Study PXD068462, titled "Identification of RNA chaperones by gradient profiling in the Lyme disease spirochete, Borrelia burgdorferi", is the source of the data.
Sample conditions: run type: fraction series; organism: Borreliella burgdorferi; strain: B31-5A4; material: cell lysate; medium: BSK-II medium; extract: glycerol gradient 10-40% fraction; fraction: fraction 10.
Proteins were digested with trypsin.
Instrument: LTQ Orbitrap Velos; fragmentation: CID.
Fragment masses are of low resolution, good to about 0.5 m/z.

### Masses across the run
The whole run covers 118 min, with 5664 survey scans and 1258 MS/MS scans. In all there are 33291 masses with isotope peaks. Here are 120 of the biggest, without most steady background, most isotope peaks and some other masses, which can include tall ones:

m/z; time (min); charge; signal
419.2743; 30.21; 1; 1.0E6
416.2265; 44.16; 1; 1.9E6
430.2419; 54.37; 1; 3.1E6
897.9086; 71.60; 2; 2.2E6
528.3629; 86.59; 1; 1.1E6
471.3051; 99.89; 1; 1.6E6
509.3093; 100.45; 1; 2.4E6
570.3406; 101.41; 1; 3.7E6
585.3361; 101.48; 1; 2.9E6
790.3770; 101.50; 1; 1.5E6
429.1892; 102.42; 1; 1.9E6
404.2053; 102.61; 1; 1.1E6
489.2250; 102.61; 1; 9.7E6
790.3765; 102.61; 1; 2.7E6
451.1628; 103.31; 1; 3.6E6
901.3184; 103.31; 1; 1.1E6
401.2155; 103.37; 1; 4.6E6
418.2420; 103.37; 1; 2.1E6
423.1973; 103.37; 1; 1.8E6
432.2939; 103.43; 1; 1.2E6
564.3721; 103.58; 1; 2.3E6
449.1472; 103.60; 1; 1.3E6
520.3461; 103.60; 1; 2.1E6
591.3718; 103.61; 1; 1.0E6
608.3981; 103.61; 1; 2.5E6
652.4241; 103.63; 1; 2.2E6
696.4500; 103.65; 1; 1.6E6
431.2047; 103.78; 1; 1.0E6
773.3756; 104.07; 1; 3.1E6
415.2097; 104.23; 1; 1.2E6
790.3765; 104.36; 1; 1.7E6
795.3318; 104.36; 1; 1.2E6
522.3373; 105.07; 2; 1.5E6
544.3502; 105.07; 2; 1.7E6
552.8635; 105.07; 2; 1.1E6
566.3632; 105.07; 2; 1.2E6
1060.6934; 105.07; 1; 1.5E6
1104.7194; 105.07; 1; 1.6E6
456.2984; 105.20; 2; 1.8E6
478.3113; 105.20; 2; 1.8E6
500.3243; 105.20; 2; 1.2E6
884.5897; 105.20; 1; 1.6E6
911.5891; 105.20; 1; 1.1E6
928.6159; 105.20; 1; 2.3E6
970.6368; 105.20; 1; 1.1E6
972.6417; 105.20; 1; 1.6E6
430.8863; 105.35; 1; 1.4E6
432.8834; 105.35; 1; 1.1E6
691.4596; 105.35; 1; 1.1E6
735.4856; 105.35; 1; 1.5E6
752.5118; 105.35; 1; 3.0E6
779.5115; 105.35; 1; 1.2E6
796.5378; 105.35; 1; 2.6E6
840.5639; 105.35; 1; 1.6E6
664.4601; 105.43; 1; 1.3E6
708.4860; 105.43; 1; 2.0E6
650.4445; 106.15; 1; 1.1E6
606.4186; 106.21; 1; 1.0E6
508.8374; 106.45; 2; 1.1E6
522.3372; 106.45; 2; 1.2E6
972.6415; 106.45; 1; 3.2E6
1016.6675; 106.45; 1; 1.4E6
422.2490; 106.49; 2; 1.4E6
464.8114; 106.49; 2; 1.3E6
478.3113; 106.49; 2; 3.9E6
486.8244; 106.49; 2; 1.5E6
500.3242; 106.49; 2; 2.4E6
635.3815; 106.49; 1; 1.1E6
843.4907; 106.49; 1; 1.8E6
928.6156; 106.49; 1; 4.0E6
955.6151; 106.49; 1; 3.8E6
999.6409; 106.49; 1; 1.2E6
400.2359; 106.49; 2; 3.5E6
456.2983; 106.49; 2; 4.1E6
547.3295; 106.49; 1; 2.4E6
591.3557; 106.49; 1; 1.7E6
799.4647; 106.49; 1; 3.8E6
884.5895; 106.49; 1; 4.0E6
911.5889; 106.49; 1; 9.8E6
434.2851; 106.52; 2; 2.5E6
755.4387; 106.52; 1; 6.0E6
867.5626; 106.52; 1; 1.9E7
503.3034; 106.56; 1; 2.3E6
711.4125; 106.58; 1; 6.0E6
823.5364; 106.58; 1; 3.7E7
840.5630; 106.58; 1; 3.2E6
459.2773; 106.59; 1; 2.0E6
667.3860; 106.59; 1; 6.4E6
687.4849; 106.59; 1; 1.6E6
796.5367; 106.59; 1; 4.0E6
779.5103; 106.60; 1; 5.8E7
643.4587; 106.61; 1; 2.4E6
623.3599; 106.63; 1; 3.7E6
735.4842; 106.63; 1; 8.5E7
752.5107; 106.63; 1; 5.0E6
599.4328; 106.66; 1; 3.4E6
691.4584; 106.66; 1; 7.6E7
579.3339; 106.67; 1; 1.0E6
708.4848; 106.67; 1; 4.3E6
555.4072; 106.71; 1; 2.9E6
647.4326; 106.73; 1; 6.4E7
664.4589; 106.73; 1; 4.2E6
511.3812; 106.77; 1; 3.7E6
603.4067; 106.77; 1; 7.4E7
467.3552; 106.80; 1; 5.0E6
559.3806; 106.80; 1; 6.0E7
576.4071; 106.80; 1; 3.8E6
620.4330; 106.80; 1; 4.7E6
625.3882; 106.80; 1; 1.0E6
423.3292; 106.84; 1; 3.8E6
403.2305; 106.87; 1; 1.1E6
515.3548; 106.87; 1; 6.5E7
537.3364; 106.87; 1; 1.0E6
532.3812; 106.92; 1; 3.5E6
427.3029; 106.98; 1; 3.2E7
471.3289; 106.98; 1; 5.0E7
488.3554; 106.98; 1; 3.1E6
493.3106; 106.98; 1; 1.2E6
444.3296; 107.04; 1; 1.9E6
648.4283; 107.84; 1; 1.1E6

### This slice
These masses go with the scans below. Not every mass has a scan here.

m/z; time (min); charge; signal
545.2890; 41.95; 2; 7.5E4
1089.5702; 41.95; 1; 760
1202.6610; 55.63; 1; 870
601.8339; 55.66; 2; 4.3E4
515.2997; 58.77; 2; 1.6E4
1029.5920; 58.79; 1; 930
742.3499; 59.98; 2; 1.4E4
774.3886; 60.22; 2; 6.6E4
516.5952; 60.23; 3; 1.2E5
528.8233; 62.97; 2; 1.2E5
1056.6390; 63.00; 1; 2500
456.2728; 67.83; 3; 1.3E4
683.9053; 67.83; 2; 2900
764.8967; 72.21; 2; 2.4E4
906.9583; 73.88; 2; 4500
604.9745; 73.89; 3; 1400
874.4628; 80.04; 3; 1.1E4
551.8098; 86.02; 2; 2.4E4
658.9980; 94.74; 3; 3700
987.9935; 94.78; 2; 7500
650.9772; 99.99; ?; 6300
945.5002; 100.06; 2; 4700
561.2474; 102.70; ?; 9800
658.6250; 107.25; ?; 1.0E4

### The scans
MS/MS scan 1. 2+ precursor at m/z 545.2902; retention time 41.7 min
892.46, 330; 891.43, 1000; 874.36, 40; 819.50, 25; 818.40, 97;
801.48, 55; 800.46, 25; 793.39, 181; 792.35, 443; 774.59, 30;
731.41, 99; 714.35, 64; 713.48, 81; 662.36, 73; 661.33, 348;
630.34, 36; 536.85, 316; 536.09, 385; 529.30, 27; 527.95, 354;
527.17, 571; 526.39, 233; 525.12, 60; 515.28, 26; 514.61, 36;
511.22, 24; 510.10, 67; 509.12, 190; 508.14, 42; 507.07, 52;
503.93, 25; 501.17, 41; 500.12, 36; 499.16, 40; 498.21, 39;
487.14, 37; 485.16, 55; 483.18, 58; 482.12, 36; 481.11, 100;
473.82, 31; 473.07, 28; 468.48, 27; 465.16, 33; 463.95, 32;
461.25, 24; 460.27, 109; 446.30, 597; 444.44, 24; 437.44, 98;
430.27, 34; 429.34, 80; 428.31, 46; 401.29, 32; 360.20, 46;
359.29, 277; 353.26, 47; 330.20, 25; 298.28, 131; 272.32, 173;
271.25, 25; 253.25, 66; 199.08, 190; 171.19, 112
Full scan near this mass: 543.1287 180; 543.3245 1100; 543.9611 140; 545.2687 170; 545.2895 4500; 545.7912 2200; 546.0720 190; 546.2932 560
Best hit: VVVMNSTSPR (confidence 98%)
Ions assigned:
ion	m/z
a2	171.19
b2	199.08
y2	272.32
b3	298.28
y3	359.29
y3 M+1	360.20
a4	401.29
b4	429.34
y8-18^2	437.44
y8^2	446.30
y4	460.27
y4 M+1	461.25
a5	515.28
y5-18	529.30
prec-18^2	536.09
b6	630.34
y6	661.33
y6 M+1	662.36
b7-18	713.48
b7	731.41
y7	792.35
y7 M+1	793.39
b8-18	800.46
b8-17	801.48
b8	818.40
b8 M+1	819.50
y8	891.43
y8 M+1	892.46

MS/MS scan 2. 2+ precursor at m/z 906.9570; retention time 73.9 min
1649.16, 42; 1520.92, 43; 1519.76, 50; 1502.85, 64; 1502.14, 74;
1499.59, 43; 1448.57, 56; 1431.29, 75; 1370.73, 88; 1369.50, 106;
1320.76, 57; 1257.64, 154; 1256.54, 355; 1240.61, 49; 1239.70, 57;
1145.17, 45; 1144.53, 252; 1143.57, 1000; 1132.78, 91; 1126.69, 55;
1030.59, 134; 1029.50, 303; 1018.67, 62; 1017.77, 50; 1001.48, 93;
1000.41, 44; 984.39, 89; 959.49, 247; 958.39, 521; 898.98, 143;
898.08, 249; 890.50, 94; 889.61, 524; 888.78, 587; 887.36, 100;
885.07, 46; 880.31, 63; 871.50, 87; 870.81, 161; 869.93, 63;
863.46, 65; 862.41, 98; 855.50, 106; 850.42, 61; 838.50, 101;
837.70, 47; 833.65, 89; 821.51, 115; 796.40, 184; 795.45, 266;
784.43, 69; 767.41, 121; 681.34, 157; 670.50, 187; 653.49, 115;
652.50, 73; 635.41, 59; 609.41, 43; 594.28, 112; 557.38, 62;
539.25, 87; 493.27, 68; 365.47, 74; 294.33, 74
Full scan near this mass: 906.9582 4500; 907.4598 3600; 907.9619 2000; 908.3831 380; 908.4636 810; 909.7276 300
Best hit: LSNELLNAYNSTGAAFK (confidence 99%)
Ions assigned:
ion	m/z
y2	294.33
y5	493.27
b5-18	539.25
b5	557.38
y6	594.28
b6-18	652.50
b6-17	653.49
b6	670.50
y7	681.34
b7-17	767.41
b7	784.43
y8	795.45
b8-17	838.50
y16^2	850.42
b8	855.50
prec-18^2	898.08
y9	958.39
y9 M+1	959.49
b9-18	1000.41
b9-17	1001.48
b9	1018.67
y10	1029.50
y10 M+1	1030.59
y11-17	1126.69
b10	1132.78
y11	1143.57
y11 M+1	1144.53
y12-17	1239.70
y12-17 M+1	1240.61
y12	1256.54
y12 M+1	1257.64
b12	1320.76
y13	1369.50
b14	1448.57
b15-17	1502.85
b15	1519.76
b15 M+1	1520.92

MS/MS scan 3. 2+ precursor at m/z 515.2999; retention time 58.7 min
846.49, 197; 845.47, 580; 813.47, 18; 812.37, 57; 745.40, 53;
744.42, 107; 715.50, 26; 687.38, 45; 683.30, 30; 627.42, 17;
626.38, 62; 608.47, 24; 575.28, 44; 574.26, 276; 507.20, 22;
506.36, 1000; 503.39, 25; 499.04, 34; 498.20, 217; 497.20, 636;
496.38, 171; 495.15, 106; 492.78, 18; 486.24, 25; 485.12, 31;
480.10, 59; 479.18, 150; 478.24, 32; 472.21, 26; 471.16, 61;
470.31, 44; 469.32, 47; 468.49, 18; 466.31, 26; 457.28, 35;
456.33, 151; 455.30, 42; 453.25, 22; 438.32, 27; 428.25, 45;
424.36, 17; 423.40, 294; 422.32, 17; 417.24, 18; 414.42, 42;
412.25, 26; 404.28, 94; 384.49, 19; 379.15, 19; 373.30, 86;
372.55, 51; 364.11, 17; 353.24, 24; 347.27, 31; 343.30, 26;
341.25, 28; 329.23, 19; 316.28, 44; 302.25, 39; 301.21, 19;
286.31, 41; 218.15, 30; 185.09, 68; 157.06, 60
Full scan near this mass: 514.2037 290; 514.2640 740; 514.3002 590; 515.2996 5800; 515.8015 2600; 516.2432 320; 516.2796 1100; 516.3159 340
Best hit: AITGLGLGEAK (confidence 99%)
Ions assigned:
ion	m/z
a2	157.06
b2	185.09
y2	218.15
b3	286.31
b4	343.30
y3	347.27
y4	404.28
y9^2	423.40
a5	428.25
b5-18	438.32
b5	456.33
b5 M+1	457.28
b6-18	495.15
prec-18^2	506.36
y6	574.26
y6 M+1	575.28
b7	626.38
b7 M+1	627.42
y7	687.38
y8	744.42
y8 M+1	745.40
b9	812.37
b9 M+1	813.47
y9	845.47
y9 M+1	846.49

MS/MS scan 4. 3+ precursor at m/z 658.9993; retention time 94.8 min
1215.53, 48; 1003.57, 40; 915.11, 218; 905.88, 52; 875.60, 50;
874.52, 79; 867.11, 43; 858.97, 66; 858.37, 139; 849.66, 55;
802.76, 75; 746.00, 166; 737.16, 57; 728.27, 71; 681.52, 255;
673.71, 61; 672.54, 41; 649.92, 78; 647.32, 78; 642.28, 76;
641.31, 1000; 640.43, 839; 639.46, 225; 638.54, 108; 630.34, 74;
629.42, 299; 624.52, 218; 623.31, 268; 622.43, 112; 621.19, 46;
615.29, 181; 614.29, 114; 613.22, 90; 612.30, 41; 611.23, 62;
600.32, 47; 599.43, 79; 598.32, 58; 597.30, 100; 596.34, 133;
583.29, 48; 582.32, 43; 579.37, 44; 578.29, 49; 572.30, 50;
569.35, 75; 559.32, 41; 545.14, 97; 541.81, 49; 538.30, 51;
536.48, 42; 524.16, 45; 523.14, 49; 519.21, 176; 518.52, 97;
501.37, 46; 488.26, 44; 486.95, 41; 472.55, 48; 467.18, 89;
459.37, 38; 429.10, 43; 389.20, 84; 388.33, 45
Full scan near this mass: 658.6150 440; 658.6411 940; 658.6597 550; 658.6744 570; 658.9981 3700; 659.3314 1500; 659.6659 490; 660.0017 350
Best hit: EIELENPFENMGAQLLK (confidence 99%)
Ions assigned:
ion	m/z
b4-18	467.18
b8^2	486.95
y4	501.37
y5	572.30
b5-18	596.34
b5	614.29
y11-18^2	615.29
y6	629.42
y6 M+1	630.34
y12^2	681.52
b6	728.27
y13^2	746.00
y15^2	867.11
y8	874.52
y8 M+1	875.60
y9	1003.57
b10	1215.53

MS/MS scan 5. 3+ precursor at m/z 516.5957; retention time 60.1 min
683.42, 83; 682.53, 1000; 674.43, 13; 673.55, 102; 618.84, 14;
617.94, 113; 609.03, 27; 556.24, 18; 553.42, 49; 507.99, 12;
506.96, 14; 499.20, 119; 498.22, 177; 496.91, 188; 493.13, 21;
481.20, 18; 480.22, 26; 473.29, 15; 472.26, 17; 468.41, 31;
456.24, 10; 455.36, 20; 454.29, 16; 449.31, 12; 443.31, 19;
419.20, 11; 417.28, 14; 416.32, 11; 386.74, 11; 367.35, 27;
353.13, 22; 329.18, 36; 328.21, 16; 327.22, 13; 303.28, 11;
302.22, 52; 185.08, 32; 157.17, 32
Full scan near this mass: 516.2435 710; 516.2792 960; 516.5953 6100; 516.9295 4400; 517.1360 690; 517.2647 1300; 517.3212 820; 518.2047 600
Best hit: AIEELGYYHPVEK (confidence 99%)
Ions assigned:
ion	m/z
a2	157.17
b2	185.08
y7^2	468.41
y8^2	496.91
y9^2	553.42
y10^2	617.94
y11-18^2	673.55
y11^2	682.53

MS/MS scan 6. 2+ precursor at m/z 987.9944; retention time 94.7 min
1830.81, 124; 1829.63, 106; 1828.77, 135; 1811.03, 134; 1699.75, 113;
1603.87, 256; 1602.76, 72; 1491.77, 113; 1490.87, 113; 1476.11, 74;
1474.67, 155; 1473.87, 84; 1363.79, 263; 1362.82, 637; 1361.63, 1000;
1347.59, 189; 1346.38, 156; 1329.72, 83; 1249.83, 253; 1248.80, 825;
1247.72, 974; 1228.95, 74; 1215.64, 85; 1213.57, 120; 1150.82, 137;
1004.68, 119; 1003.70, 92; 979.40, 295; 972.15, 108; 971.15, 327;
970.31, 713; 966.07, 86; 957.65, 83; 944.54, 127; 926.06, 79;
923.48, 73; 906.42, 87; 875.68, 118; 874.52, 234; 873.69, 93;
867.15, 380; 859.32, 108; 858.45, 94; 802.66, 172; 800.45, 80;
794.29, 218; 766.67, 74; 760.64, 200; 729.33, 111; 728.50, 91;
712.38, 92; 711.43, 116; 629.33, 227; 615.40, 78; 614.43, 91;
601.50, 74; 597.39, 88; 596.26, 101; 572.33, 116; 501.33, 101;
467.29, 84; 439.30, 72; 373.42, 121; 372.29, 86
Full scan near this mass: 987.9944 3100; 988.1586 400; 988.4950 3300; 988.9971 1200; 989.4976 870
Same neutral mass as scan 4, in a different charge state and at about the same time. Recurring here: scan 4's b6, b10, y4, y5, y6, y8, y9 and y15^2.
Best hit: EIELENPFENMGAQLLK (confidence 99%)
Ions assigned:
ion	m/z
b3	372.29
y3	373.42
b4-18	467.29
y4	501.33
y5	572.33
b5-18	596.26
b5	614.43
y6	629.33
b6-17	711.43
b6	728.50
y7	760.64
y14^2	802.66
y15^2	867.15
y8	874.52
y8 M+1	875.68
y16^2	923.48
a8	944.54
y9	1003.70
y10	1150.82
b10	1215.64
y11	1247.72
y11 M+1	1248.80
b11-17	1329.72
y12	1361.63
y12 M+1	1362.82
b13	1474.67
y13	1490.87
y13 M+1	1491.77
b14	1602.76
y14	1603.87
b16-18	1811.03
b16	1828.77
b16 M+1	1829.63

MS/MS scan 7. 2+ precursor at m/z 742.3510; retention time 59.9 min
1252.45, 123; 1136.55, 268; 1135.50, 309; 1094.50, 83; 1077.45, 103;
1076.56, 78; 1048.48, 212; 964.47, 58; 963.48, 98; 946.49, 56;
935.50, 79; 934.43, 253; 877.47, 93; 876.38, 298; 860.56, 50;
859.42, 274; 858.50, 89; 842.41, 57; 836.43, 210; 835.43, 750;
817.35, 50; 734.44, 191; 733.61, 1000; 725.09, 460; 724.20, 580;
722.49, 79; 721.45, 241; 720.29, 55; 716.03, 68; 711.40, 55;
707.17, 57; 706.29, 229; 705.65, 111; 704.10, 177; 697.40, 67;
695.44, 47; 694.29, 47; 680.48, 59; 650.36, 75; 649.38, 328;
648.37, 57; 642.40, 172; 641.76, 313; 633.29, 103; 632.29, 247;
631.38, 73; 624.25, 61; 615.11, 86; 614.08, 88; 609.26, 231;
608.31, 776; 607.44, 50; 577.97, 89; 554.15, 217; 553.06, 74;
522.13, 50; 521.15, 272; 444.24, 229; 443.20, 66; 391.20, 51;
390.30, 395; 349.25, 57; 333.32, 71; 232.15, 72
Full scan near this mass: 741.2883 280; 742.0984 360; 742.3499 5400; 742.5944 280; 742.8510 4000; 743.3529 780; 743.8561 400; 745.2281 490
Best hit: SNFSNVNLSMGTGR (confidence 99%)
Ions assigned:
ion	m/z
y2	232.15
y3	333.32
b3	349.25
y4	390.30
y4 M+1	391.20
y5	521.15
y6	608.31
y6 M+1	609.26
b6-18	631.38
b6-17	632.29
b6-17 M+1	633.29
y12^2	641.76
b6	649.38
b6 M+1	650.36
y7	721.45
y7 M+1	722.49
prec-18^2	733.61
y8-18	817.35
y8	835.43
y8 M+1	836.43
b8-18	858.50
b8-17	859.42
b8-17 M+1	860.56
b8	876.38
b8 M+1	877.47
y9	934.43
b9-17	946.49
b9	963.48
b9 M+1	964.47
y10	1048.48
b10-18	1076.56
b10-17	1077.45
b10	1094.50
y11	1135.50
y11 M+1	1136.55
b12	1252.45

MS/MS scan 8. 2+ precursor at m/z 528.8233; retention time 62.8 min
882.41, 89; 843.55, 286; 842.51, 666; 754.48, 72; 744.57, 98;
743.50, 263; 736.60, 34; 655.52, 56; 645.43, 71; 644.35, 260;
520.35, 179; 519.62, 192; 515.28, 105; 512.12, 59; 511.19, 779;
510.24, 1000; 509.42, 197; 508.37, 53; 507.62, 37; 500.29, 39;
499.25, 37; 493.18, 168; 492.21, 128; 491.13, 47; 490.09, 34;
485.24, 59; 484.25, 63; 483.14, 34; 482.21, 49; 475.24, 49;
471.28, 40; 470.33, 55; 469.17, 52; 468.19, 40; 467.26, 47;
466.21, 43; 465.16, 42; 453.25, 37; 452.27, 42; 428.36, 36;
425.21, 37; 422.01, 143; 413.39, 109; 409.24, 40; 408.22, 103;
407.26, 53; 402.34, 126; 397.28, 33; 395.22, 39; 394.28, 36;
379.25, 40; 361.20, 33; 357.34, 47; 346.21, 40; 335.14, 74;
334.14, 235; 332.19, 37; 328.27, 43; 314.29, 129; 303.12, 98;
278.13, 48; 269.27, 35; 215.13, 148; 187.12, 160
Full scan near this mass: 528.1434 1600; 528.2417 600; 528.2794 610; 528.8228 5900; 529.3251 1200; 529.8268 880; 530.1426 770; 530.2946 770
Best hit: TIVVEIVQR (confidence 99%)
Ions assigned:
ion	m/z
a2	187.12
b2	215.13
y2	303.12
b3	314.29
b4-18	395.22
y3	402.34
b4	413.39
y7^2	422.01
y4	515.28
prec-18^2	519.62
y5	644.35
y5 M+1	645.43
b6	655.52
b7-18	736.60
y6	743.50
y6 M+1	744.57
b7	754.48
y7	842.51
y7 M+1	843.55
b8	882.41

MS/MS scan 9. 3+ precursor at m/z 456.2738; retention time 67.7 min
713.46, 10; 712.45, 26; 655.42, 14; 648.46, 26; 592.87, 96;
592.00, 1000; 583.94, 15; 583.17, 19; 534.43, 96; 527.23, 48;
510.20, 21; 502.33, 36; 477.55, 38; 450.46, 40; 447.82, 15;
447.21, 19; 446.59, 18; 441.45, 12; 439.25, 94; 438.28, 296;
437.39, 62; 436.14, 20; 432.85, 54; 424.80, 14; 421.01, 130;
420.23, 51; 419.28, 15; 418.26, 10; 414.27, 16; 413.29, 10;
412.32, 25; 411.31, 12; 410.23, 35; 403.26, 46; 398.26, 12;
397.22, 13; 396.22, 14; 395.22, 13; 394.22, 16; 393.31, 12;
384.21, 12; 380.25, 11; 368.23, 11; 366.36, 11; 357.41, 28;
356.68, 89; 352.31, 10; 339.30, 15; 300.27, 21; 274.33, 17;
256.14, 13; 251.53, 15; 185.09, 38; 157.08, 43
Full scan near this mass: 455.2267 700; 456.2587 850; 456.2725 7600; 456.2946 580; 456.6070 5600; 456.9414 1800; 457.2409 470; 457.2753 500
Best hit: ALDNIKPLVEVR (confidence 99%)
Ions assigned:
ion	m/z
b2	185.09
b3	300.27
y6^2 or y9^3	356.68
y3	403.26
y7^2	421.01
y8^2	477.55
y4	502.33
b5-17	510.20
b5	527.23
y9^2	534.43
y10^2	592.00
y11^2	648.46
y6	712.45
y6 M+1	713.46

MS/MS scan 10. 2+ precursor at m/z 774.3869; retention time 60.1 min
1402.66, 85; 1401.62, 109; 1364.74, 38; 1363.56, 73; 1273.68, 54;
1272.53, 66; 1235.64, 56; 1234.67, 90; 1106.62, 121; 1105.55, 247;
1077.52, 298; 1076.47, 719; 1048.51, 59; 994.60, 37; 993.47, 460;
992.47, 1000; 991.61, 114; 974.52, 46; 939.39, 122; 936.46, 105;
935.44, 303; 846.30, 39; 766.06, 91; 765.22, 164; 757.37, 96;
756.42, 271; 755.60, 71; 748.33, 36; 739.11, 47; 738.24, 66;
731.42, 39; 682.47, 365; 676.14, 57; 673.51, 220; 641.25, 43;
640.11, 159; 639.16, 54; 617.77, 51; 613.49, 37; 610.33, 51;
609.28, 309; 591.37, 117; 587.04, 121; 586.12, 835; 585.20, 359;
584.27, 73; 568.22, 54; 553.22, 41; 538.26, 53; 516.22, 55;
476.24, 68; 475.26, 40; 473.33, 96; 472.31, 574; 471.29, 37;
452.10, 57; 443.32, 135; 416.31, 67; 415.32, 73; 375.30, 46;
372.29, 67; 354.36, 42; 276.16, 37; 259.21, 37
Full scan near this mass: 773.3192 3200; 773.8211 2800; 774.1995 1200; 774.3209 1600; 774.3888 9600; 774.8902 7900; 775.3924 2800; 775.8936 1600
Same neutral mass as scan 5, in a different charge state and at about the same time. Shared peaks include scan 5's y9^2, y10^2 and y11^2.
Best hit: AIEELGYYHPVEK (confidence 99%)
Ions assigned:
ion	m/z
y2	276.16
y3	375.30
a4	415.32
b4	443.32
y4	472.31
y4 M+1	473.33
b5-18	538.26
y9^2	553.22
y5-18	591.37
y5	609.28
y5 M+1	610.33
y10^2	617.77
y11-18^2	673.51
y11^2	682.47
a7	748.33
prec-18^2	765.22
y7	935.44
y7 M+1	936.46
b8	939.39
y8-18	974.52
y8	992.47
y8 M+1	993.47
a9	1048.51
b9	1076.47
b9 M+1	1077.52
y9	1105.55
y9 M+1	1106.62
y10	1234.67
y10 M+1	1235.64
b11	1272.53
b11 M+1	1273.68
y11	1363.56
y11 M+1	1364.74
b12	1401.62
b12 M+1	1402.66

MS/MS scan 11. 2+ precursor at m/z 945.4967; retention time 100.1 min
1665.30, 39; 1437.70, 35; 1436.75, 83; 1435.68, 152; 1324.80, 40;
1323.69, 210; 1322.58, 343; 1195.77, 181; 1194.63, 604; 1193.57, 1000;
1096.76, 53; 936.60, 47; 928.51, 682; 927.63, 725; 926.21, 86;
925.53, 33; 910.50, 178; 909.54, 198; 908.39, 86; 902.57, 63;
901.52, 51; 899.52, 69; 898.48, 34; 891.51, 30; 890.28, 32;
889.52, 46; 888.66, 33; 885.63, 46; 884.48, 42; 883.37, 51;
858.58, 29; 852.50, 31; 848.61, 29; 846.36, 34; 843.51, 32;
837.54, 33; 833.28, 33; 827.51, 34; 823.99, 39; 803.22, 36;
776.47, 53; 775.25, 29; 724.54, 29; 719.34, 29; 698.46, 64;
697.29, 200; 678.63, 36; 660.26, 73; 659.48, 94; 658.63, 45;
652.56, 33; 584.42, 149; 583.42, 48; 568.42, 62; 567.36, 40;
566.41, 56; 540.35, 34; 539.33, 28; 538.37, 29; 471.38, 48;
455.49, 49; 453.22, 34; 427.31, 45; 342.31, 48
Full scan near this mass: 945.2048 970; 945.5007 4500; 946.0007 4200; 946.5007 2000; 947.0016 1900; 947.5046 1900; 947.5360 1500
Best hit: LIDILEPTSALMDSLMK (confidence 99%)
Ions assigned:
ion	m/z
b3	342.31
a4	427.31
a5	540.35
b5	568.42
b6	697.29
b6 M+1	698.46
b7-18	776.47
y7	837.54
y8	908.39
prec-18^2	936.60
y11	1193.57
y11 M+1	1194.63
y12	1322.58
y12 M+1	1323.69
y13	1435.68
y13 M+1	1436.75

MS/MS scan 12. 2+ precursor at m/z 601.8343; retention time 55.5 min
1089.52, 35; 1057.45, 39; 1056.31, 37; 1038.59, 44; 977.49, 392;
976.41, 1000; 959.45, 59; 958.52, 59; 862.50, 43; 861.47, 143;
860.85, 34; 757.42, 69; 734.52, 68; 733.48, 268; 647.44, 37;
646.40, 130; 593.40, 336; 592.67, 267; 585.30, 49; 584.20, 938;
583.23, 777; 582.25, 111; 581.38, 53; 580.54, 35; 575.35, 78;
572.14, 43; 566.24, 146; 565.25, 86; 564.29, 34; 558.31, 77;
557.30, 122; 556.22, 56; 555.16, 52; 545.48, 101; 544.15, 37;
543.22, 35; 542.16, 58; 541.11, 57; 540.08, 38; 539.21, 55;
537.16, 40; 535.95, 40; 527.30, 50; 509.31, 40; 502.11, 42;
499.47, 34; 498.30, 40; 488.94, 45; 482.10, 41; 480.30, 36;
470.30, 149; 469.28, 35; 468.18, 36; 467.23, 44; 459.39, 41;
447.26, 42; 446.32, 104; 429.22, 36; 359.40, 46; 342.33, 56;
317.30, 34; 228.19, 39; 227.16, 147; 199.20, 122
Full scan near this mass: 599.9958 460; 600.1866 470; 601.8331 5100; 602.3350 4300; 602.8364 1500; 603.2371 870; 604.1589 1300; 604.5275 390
Best hit: ILDQSAESIVK (confidence 99%)
Ions assigned:
ion	m/z
a2	199.20
b2	227.16
y3	359.40
y4-17	429.22
y4	446.32
y4 M+1	447.26
b4	470.30
b5-18	539.21
y10^2	545.48
b5	557.30
y5	575.35
prec-18^2	592.67
y6	646.40
y6 M+1	647.44
y7	733.48
y7 M+1	734.52
b7	757.42
y8	861.47
y8 M+1	862.50
y9-18	958.52
y9-17	959.45
y9	976.41
y9 M+1	977.49
b10-18	1038.59
y10	1089.52

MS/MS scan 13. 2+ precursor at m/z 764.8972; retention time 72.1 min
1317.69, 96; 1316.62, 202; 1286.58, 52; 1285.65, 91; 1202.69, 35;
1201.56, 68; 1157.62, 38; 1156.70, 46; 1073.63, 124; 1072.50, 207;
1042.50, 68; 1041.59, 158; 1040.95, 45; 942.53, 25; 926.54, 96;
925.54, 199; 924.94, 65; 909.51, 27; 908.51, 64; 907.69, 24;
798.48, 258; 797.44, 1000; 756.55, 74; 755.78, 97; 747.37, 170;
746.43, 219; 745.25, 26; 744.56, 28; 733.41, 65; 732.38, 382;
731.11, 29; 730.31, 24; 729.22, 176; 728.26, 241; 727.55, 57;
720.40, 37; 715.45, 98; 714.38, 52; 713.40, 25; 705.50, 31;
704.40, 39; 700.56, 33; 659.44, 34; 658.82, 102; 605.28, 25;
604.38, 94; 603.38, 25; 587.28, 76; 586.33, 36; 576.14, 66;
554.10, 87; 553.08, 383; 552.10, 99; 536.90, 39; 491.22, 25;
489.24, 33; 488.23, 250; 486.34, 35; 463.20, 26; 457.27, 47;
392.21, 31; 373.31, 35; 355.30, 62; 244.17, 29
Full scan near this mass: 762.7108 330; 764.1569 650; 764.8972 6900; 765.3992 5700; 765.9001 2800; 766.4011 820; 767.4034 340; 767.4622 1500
Best hit: VLDEFQPLVDEPK (confidence 99%)
Ions assigned:
ion	m/z
y2	244.17
y3	373.31
b4	457.27
y4	488.23
y4 M+1	489.24
y9^2	536.90
b5-18	586.33
y5	587.28
b5	604.38
b5 M+1	605.28
y11^2	658.82
a6	704.40
b6-18	714.38
y12^2 or b6-17	715.45
b6	732.38
b6 M+1	733.41
prec-18^2	755.78
y7	797.44
y7 M+1	798.48
y8-17	908.51
y8-17 M+1	909.51
y8	925.54
y8 M+1	926.54
b8	942.53
b9	1041.59
b9 M+1	1042.50
y9	1072.50
y9 M+1	1073.63
b10	1156.70
b10 M+1	1157.62
y10	1201.56
y10 M+1	1202.69
b11	1285.65
b11 M+1	1286.58
y11	1316.62
y11 M+1	1317.69

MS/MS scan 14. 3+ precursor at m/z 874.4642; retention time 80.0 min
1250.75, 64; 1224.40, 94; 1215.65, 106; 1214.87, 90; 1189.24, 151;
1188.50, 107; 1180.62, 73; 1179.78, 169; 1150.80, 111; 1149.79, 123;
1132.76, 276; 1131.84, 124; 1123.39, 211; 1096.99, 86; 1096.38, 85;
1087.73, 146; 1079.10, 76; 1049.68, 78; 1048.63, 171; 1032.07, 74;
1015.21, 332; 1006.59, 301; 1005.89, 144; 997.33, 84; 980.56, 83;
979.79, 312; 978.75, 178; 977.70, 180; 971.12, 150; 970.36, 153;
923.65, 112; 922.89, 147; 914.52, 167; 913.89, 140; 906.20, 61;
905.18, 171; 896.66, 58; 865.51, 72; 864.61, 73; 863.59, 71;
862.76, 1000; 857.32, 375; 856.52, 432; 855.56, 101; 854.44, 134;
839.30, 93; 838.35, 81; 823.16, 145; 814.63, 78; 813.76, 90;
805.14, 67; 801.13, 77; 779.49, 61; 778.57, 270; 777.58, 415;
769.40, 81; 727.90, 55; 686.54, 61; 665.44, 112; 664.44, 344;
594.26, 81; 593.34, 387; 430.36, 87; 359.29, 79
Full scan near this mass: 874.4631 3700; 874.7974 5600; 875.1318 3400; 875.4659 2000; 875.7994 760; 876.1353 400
Best hit: EVAIKTNDVAGDGTTTATVLAYAIAR (confidence 90%)
Ions assigned:
ion	m/z
y3	359.29
y4	430.36
y5	593.34
y5 M+1	594.26
y6	664.44
y6 M+1	665.44
b14^2	686.54
b15-18^2	727.90
y7	777.58
y7 M+1	778.57
b17^2	823.16
b8-17	854.44
b18-18^2	864.61
b19^2	922.89
b9 or b20-18^2	970.36
y9	977.70
b20^2	979.79
b21^2	1015.21
y21-18^2	1032.07
y10	1048.63
y10 M+1	1049.68
b22-18^2	1087.73
y11	1149.79
y11 M+1	1150.80
b24-18^2	1179.78
b25^2	1224.40
y12	1250.75

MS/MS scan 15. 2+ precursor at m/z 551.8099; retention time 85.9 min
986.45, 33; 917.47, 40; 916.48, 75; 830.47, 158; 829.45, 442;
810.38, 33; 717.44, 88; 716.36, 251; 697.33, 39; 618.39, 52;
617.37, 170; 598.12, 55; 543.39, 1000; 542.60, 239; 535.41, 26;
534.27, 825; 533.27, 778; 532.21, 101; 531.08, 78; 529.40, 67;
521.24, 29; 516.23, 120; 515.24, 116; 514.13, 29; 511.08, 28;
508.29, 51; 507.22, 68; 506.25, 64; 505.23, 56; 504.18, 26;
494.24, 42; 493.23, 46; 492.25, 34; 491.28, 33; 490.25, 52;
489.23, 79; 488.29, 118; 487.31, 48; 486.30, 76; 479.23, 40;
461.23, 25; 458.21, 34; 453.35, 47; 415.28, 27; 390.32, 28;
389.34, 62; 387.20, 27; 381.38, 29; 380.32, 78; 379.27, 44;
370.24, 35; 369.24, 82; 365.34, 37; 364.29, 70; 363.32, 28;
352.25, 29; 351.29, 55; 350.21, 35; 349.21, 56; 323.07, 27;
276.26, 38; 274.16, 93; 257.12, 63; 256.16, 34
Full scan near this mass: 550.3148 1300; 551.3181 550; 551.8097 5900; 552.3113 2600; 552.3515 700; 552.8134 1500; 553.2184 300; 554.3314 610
Best hit: WSLVEVLEK (confidence 99%)
Ions assigned:
ion	m/z
b2-18	256.16
b2	274.16
y2	276.26
b3-18	369.24
b3	387.20
y3	389.34
b4	486.30
y4	488.29
prec-18^2	542.60
y5	617.37
y5 M+1	618.39
y6	716.36
y6 M+1	717.44
y7	829.45
y7 M+1	830.47
y8	916.48
y8 M+1	917.47

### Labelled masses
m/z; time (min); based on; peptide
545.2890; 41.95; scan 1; VVVMNSTSPR
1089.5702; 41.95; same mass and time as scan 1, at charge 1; VVVMNSTSPR
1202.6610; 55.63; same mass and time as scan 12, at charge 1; ILDQSAESIVK
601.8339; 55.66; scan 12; ILDQSAESIVK
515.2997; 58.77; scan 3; AITGLGLGEAK
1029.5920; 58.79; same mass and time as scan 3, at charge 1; AITGLGLGEAK
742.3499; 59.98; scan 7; SNFSNVNLSMGTGR
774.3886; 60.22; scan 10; AIEELGYYHPVEK
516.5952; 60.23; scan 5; AIEELGYYHPVEK
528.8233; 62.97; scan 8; TIVVEIVQR
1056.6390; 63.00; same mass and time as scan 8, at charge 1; TIVVEIVQR
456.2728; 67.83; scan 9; ALDNIKPLVEVR
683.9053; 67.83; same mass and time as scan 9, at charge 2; ALDNIKPLVEVR
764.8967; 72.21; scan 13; VLDEFQPLVDEPK
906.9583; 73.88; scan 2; LSNELLNAYNSTGAAFK
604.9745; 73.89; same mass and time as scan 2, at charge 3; LSNELLNAYNSTGAAFK
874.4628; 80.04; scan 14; EVAIKTNDVAGDGTTTATVLAYAIAR
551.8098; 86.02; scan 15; WSLVEVLEK
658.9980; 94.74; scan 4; EIELENPFENMGAQLLK
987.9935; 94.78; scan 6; EIELENPFENMGAQLLK
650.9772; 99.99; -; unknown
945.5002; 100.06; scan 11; LIDILEPTSALMDSLMK
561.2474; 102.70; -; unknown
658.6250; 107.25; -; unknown